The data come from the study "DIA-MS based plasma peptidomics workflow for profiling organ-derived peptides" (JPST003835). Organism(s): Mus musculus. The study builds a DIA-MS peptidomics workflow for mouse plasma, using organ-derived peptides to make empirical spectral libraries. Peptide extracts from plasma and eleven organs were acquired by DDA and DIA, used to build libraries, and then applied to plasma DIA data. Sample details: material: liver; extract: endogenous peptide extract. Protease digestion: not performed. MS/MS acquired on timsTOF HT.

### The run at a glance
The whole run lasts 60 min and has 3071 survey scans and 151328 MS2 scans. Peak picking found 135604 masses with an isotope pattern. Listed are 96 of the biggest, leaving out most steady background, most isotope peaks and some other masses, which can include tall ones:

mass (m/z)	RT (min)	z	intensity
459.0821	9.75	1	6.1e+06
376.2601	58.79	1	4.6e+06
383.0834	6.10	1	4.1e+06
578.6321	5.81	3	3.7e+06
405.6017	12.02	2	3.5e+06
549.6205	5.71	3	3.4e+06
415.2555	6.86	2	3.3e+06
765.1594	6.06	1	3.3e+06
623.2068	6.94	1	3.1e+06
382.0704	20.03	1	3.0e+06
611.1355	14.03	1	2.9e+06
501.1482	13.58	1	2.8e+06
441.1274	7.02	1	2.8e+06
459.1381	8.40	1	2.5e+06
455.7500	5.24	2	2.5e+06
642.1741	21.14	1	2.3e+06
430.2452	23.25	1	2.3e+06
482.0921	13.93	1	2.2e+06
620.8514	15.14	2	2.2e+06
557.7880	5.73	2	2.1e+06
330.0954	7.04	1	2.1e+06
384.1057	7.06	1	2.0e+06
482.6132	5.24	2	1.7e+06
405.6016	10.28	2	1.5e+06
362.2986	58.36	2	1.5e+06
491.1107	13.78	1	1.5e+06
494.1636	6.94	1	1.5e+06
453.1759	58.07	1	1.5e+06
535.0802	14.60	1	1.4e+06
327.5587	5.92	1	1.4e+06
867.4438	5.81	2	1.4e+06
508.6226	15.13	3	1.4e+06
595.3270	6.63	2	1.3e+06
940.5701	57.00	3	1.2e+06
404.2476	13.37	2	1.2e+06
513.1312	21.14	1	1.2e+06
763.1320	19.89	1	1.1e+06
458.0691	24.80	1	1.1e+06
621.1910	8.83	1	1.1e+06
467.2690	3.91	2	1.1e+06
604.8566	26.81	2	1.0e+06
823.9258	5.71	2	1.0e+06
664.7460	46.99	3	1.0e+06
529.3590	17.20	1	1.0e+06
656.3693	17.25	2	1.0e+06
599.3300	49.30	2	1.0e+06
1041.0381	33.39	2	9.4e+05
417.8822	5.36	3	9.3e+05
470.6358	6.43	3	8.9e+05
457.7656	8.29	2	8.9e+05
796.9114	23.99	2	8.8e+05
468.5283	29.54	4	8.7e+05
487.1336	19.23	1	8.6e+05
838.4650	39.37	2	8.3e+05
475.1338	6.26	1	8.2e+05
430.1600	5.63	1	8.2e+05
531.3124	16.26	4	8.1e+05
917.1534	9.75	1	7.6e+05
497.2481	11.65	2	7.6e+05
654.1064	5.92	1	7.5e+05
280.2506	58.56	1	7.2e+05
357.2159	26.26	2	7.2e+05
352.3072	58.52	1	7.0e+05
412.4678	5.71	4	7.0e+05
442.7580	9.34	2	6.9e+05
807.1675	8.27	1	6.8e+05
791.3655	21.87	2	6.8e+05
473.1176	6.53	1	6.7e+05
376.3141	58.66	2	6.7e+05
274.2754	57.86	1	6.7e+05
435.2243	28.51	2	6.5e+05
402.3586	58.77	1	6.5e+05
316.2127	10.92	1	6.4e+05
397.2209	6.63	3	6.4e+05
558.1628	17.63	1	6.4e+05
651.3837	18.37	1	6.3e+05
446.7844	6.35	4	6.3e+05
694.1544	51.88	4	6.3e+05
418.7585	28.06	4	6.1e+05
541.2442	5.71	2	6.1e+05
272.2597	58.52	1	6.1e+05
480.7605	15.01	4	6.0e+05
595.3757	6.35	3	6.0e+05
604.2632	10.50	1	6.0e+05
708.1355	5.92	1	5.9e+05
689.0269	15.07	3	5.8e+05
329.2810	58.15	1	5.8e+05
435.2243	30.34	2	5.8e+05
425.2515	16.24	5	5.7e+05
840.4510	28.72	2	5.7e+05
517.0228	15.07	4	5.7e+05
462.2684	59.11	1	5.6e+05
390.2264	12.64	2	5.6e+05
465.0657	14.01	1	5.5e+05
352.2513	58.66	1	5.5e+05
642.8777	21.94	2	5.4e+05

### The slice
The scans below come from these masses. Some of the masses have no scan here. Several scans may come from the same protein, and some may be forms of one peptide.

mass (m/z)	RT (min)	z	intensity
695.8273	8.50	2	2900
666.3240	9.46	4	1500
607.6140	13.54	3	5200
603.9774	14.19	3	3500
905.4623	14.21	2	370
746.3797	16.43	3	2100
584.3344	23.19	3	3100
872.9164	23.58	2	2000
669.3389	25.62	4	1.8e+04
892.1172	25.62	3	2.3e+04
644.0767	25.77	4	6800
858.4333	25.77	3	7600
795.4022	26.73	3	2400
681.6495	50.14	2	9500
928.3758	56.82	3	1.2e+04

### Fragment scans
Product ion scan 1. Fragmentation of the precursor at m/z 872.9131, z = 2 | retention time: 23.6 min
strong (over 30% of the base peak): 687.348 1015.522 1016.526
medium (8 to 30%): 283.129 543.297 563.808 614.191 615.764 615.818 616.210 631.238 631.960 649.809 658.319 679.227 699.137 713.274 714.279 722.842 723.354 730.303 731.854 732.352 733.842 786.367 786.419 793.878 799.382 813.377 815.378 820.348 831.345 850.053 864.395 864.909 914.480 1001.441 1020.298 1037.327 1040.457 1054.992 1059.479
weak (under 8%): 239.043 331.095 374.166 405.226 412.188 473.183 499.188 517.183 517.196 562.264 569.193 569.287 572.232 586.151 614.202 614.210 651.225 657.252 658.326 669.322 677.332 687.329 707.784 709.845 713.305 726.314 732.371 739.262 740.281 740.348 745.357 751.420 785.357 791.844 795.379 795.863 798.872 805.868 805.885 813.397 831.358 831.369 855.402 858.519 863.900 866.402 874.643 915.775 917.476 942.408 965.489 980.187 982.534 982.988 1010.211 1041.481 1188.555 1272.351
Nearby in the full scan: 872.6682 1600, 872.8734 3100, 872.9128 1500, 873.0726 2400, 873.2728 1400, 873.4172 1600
Hits:
  SANEDNVTQVRTFYT (very strong)
Source protein: Catalase (Cat, P24270)
Explained peaks:
y2	283.129
internal-RTF	405.226
y3-H2O	412.188
b5-H2O	499.188
b5	517.183
b6-NH3	614.202
b6	631.238
b12-NH3^2	649.809
b12^2	658.319
y5	687.348
b7-NH3	713.274
b13-H2O^2	722.842
b7	730.303
b13^2	731.854
b13^2+i	732.352
y13-NH3^2	785.357
y6	786.419
y13^2	793.878
b14^2	813.377
b8	831.345
precursor-H2O^2	863.900
precursor-NH3^2	864.395
y7	914.480
y8	1015.522
y8+i	1016.526
b10-H2O	1040.457

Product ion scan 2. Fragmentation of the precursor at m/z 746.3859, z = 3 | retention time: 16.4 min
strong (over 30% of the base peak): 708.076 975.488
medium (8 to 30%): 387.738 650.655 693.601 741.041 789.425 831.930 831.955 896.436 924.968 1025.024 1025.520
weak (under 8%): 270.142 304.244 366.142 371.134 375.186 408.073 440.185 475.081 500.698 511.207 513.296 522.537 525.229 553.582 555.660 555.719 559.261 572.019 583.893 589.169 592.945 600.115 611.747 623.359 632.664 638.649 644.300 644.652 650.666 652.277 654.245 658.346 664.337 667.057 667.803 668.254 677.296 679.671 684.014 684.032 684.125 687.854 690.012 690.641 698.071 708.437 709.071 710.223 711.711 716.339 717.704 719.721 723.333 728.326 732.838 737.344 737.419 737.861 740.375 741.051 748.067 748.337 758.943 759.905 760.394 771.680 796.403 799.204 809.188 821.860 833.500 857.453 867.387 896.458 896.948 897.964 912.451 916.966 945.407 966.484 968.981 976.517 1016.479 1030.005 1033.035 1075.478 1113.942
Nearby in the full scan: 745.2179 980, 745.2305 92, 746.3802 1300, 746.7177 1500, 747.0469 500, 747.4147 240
Hits:
  STVTGESGSADTVRDPRGFAVK (strong)
Source protein: Catalase (Cat, P24270)
Explained peaks:
b3-H2O	270.142
y7^2	387.738
y11^2	623.359
b7-H2O	644.300
y19^3	650.666
b15-H2O^2	723.333
precursor-H2O^3	740.375
y14^2	759.905
y16^2	831.930
y17^2	896.458
y18^2	924.968
y19-H2O^2	966.484
y19^2	975.488
y20^2	1025.024
y20^2+i	1025.520

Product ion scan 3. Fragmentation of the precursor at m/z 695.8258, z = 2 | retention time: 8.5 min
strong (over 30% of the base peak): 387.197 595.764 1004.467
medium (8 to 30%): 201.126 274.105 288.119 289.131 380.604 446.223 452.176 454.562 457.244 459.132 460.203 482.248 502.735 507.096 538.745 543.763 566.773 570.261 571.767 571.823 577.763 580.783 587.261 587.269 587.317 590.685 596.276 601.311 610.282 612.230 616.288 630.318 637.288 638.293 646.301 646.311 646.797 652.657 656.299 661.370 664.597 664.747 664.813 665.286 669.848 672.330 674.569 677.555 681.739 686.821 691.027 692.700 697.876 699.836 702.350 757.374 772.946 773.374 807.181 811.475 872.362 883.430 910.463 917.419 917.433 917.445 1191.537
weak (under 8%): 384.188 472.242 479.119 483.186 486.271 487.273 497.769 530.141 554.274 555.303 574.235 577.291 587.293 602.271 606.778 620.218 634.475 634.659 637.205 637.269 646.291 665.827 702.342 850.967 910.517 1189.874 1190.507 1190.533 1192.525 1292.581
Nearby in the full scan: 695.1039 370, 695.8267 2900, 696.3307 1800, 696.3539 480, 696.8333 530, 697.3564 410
Hits:
  VTGESGSADTVRDP (very strong)
Source protein: Catalase (Cat, P24270)
Explained peaks:
b2	201.126
internal-GES	274.105
internal-TGE	288.119
y3	387.197
y4	486.271
y10^2	502.735
b12-H2O^2	571.767
b12^2	580.783
y12-NH3^2	587.261
y5	587.317
y12^2	595.764
y13-H2O^2	637.288
b13^2	638.293
y13^2	646.291
precursor-H2O^2	686.821
y6	702.342
y7	773.374
y9	917.433
b11	1004.467
y12	1190.533
y12+i	1191.537

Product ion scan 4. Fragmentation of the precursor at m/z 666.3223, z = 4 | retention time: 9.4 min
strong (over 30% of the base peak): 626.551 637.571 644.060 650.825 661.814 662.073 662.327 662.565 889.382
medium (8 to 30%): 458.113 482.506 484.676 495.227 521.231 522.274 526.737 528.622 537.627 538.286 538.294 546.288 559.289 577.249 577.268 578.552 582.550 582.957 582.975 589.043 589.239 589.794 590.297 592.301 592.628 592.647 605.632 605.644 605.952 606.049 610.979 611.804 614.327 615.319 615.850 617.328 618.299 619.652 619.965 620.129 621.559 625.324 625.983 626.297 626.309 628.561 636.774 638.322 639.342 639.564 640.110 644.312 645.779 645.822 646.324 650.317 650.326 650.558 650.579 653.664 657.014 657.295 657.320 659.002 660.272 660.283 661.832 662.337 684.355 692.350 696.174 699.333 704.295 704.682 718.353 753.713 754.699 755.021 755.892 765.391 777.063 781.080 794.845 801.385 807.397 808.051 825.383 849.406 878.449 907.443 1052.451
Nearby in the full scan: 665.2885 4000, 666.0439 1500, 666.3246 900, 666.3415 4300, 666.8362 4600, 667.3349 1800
Hits:
  DKYNAEKPKNAIHTYTQAGSHM(+15.99)AA (strong)
Source protein: Catalase (Cat, P24270)
Explained peaks:
b4	521.231
y10^2	526.737
y11^2	577.249
y6	589.239
y12-H2O^2	636.774
y12^2	645.779
precursor-CH4SO^4	650.326
precursor-CH4SO^4+i	650.579
precursor-CH4SO^4+2i	650.825
y7	660.272
precursor-H2O^4	661.814
precursor-NH3^4	662.073
precursor-NH3^4+i	662.327
b6-NH3	704.295
y9-CH4SO	825.383
b7	849.406
b15-H2O^2	878.449
y9	889.382
y17^2	907.443
y10	1052.451

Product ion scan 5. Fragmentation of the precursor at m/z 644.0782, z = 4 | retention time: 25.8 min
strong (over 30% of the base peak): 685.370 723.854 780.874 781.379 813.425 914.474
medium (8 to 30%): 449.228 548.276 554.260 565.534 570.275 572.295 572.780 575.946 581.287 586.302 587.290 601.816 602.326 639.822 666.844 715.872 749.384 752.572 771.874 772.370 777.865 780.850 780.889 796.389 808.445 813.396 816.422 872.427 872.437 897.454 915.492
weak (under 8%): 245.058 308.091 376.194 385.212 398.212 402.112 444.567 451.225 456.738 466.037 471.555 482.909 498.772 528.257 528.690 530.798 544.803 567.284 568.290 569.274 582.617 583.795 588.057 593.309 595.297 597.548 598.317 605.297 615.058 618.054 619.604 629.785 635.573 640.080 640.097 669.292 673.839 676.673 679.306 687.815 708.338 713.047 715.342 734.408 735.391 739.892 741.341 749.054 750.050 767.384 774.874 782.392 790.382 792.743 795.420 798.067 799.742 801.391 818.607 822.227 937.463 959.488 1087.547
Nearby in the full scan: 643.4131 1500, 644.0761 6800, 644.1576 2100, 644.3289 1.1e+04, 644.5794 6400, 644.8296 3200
Hits:
  AVDVKRFNSANEDNVTQVRTFY (very strong)
Source protein: Catalase (Cat, P24270)
Explained peaks:
b4	385.212
y6-H2O^2	398.212
b12^3	444.567
y7-NH3^2	449.228
b13^3	482.909
b10^2	544.803
y4-H2O	568.290
y4-NH3	569.274
y4	586.302
b11-NH3^2	593.309
b11^2	601.816
precursor-NH3^4	639.822
y5	685.370
b13-NH3^2	715.342
b13^2	723.854
b20^3	749.054
b20^3+i	749.384
b14-H2O^2	771.874
b14-NH3^2	772.370
b14^2	780.874
b14^2+i	781.379
y6-H2O	795.420
y6-NH3	796.389
b21^3	798.067
y14-H2O^2	813.396
y6	813.425
b16-NH3^2	872.427
y7-NH3	897.454
y7	914.474

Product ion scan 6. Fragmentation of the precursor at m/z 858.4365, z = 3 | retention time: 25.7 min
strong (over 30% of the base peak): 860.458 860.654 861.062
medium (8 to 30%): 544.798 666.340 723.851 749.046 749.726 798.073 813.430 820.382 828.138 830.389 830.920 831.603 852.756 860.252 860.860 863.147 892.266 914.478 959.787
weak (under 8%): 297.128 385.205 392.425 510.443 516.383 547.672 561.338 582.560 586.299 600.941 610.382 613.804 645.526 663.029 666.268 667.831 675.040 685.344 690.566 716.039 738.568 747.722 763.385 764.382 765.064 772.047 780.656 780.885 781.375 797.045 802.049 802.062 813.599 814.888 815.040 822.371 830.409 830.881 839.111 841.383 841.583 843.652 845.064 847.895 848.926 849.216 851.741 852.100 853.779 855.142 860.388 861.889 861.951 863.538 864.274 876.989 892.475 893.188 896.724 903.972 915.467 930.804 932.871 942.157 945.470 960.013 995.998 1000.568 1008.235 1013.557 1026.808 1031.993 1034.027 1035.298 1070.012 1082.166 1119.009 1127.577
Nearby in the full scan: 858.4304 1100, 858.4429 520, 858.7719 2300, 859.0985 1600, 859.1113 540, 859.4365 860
The same neutral mass as scan 5, in a different charge state and at about the same time. Recurring here: that scan's b4, b10^2, b13^2, b14^2, y4, y6 and y7.
Hits:
  AVDVKRFNSANEDNVTQVRTFY (strong)
Source protein: Catalase (Cat, P24270)
Explained peaks:
b4	385.205
b10^2	544.798
y4	586.299
b12^2	666.340
b13^2	723.851
y19^3	763.385
b14^2	780.885
y6	813.430
y14^2	822.371
b15^2	830.409
precursor-NH3^3	852.756
y7	914.478
y8	1013.557
y9	1127.577

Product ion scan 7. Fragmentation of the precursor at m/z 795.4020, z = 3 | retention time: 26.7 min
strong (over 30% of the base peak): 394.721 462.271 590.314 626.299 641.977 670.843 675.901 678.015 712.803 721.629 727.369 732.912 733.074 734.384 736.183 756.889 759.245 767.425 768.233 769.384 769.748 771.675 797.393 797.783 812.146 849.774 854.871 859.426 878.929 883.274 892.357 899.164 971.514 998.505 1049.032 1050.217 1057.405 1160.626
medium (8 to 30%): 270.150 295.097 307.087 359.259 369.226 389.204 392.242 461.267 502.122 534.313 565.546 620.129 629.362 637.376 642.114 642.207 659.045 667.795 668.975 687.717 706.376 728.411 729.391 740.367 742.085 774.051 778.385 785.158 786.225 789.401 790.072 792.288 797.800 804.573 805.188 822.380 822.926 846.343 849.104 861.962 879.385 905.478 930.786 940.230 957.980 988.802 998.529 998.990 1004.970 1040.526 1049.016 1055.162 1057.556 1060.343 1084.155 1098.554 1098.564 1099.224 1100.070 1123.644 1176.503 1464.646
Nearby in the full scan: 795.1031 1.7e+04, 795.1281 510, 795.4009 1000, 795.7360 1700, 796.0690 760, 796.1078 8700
Against scan 2, the neutral mass is about 147.05 Da heavier. Moved by the same mass, divided by the ion's charge: that scan's y7^2 to 461.267 (y8^2 here), y18^2 to 998.505 (y19^2 here), y19^2 to 1049.016 (y20^2 here), y20^2 to 1098.554 (y21^2 here).
Hits:
  STVTGESGSADTVRDPRGFAVKF (strong)
Source protein: Catalase (Cat, P24270)
Explained peaks:
b3-H2O	270.150
b4	389.204
y8^2	461.267
precursor-H2O^3	789.401
y16^2	861.962
y17^2	905.478
y19^2	998.505
y20-NH3^2	1040.526
y20^2	1049.016
y21^2	1098.554

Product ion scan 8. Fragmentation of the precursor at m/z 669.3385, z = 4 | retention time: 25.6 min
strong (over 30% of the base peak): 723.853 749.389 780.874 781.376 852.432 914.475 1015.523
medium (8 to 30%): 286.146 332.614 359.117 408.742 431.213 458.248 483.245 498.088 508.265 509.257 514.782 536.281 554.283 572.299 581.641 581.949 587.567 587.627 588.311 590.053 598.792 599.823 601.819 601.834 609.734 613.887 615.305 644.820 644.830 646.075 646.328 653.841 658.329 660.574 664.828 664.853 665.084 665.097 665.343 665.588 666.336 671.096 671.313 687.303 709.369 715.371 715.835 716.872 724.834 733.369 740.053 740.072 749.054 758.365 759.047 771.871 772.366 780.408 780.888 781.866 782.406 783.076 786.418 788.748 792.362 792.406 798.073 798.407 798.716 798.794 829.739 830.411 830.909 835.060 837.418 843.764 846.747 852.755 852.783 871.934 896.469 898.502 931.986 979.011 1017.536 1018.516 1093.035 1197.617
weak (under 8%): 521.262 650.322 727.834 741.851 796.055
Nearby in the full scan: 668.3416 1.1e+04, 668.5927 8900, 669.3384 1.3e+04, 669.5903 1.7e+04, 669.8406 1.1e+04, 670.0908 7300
Relative to scan 6, the neutral mass is about 101.04 Da heavier. Shared peaks include that scan's b12^2, b13^2, b14^2 and b15^2. Shifted by that mass: scan 6's y6 to 914.475 (y7 here), y7 to 1015.523 (y8 here).
Hits:
  AVDVKRFNSANEDNVTQVRTFYT (very strong)
Source protein: Catalase (Cat, P24270)
Explained peaks:
b7^2	408.742
y8^2	508.265
b10-NH3^2	536.281
b16^3	587.627
b11^2	601.819
precursor-H2O^4	664.828
precursor-NH3^4	665.084
b12^2	666.336
b19^3	715.371
b13^2	723.853
b20^3	749.054
b14-H2O^2	771.871
b14-NH3^2	772.366
b14^2	780.874
b14^2+i	781.376
y6	786.418
b21^3	798.073
b21^3+i	798.407
b15^2	830.411
b15^2+i	830.909
b22^3	852.432
b16-H2O^2	871.934
y7-H2O	896.469
y7	914.475
y8	1015.523

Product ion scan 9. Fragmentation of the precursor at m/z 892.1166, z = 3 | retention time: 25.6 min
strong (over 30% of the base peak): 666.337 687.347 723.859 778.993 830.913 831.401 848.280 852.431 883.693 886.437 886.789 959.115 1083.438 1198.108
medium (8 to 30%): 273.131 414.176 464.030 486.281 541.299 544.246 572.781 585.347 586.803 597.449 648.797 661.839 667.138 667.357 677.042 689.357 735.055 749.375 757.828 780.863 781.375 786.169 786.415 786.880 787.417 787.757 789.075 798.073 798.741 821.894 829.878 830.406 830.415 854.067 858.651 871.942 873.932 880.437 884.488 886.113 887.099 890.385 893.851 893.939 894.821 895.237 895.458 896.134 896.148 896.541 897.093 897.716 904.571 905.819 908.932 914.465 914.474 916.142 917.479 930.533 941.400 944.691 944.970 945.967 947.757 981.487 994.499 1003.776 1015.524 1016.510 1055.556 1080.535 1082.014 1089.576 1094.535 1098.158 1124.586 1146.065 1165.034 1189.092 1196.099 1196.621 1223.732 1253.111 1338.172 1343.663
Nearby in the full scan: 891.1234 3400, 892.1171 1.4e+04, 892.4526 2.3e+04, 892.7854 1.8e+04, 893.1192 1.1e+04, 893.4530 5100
Same neutral mass as scan 8, at another charge and at about the same time. Recurring here: that scan's b12^2, b13^2, b14^2, b15^2, y6, y7 and y8.
Hits:
  AVDVKRFNSANEDNVTQVRTFYT (strong)
Source protein: Catalase (Cat, P24270)
Explained peaks:
b12^2	666.337
y5	687.347
b13^2	723.859
b14^2	780.863
y6	786.415
b15-NH3^2	821.894
b15^2	830.406
b16-H2O^2	871.942
precursor-H2O^3	886.113
precursor-NH3^3	886.437
y7	914.474
b8	930.533
b17^2	944.970
b18^2	994.499
y8	1015.524
b21^2	1196.621
y11	1343.663

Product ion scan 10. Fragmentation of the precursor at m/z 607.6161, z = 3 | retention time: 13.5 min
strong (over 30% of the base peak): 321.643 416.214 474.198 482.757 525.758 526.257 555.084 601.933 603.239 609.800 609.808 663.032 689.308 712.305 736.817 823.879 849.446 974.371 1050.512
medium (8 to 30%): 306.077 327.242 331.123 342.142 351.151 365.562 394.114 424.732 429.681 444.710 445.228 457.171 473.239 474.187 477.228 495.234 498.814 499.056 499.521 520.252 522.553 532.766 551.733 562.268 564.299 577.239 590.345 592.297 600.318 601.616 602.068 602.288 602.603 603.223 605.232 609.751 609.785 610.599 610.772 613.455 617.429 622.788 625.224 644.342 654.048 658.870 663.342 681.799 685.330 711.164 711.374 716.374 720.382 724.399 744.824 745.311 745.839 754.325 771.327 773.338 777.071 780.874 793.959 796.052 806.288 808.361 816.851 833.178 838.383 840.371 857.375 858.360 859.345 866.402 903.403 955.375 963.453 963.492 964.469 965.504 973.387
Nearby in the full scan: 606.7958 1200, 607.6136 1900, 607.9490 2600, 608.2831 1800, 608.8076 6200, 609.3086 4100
Hits:
  (+42.01)-SDSRDPASDQMKQWK (strong)
Source protein: Catalase (Cat, P24270)
Explained peaks:
internal-SDQ	331.123
y6-NH3^2	416.214
y6^2	424.732
b8^2	429.681
y7-H2O^2	473.239
internal-DSRD	474.198
y8^2	525.758
y13^3	526.257
precursor-H2O^3	601.616
precursor-NH3^3	601.933
b5	603.239
y10^2	609.800
y5	720.382
b13^2	744.824
b7	771.327
b8	858.360
b9-H2O	955.375
b9	973.387
y8	1050.512

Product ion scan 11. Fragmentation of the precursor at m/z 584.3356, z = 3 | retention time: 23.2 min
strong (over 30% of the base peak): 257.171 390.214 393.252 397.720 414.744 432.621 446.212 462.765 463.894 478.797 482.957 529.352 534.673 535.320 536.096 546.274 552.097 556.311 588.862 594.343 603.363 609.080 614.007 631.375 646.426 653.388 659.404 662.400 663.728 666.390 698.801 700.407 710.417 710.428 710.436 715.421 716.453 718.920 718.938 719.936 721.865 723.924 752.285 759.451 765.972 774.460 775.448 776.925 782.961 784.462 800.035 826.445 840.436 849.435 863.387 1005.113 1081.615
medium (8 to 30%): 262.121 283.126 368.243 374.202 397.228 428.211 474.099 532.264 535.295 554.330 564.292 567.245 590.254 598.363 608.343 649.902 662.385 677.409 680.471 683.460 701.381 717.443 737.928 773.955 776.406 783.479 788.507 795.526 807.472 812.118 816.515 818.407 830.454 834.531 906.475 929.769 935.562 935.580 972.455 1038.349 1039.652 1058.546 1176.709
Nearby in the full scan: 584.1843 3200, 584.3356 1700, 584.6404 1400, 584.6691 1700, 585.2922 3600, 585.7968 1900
Hits:
  DAQLFIQKKAVKNFT (very strong)
Source protein: Catalase (Cat, P24270)
Explained peaks:
b4	428.211
y10^2	588.862
y5	608.343
y11-H2O^2	653.388
y11^2	662.400
b12-NH3^2	677.409
y12-NH3^2	710.417
y12^2	718.938
y13-H2O^2	773.955
y13-NH3^2	774.460
y13^2	782.961
y7	807.472
y8	935.562
y10	1176.709

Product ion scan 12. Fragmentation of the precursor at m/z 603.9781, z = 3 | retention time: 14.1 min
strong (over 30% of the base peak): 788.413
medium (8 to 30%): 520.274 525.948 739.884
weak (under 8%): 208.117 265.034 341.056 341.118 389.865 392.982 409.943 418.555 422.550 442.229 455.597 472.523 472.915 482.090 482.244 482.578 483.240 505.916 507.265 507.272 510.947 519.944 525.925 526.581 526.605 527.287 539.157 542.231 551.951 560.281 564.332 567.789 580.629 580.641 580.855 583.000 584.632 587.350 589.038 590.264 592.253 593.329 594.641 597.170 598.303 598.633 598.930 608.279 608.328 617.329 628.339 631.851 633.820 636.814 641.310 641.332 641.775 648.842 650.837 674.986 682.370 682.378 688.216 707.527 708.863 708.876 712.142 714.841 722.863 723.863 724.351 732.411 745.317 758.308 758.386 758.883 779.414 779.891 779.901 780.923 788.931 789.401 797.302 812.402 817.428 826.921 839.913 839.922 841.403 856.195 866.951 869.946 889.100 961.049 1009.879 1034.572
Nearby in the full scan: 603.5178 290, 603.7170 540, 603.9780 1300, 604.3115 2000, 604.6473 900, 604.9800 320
Hits:
  AYPDTHRHRLGPNYL (very strong)
Source protein: Catalase (Cat, P24270)
Explained peaks:
y13^3	525.948
b9^2	567.789
precursor-NH3^3	598.303
precursor-NH3^3+i	598.633
y10^2	631.851
y11^2	682.370
y12^2	739.884
b13^2	758.386
b13^2+i	758.883
y13-H2O^2	779.414
y13-NH3^2	779.901
y13^2	788.413
b14^2	839.913
b7	841.403
y14^2	869.946

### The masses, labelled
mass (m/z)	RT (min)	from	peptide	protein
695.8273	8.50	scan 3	VTGESGSADTVRDP	Cat
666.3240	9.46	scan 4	DKYNAEKPKNAIHTYTQAGSHM(+15.99)AA	Cat
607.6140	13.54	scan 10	(+42.01)-SDSRDPASDQMKQWK	Cat
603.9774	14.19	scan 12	AYPDTHRHRLGPNYL	Cat
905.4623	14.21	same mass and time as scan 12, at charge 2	AYPDTHRHRLGPNYL	Cat
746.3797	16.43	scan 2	STVTGESGSADTVRDPRGFAVK	Cat
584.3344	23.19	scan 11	DAQLFIQKKAVKNFT	Cat
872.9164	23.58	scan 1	SANEDNVTQVRTFYT	Cat
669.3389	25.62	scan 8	AVDVKRFNSANEDNVTQVRTFYT	Cat
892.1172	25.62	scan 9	AVDVKRFNSANEDNVTQVRTFYT	Cat
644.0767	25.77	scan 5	AVDVKRFNSANEDNVTQVRTFY	Cat
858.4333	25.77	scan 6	AVDVKRFNSANEDNVTQVRTFY	Cat
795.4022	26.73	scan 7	STVTGESGSADTVRDPRGFAVKF	Cat
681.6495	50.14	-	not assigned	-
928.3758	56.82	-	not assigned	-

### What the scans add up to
- Scans 1, 2, 3, 4, 5, 6, 7, 8, 9, 10, 11 and 12: 10 peptides of Catalase (Cat, P24270). These scans cover residues 2-16, 114-136, 357-371, 426-448, 469-483 and 498-521 of its 527 residues.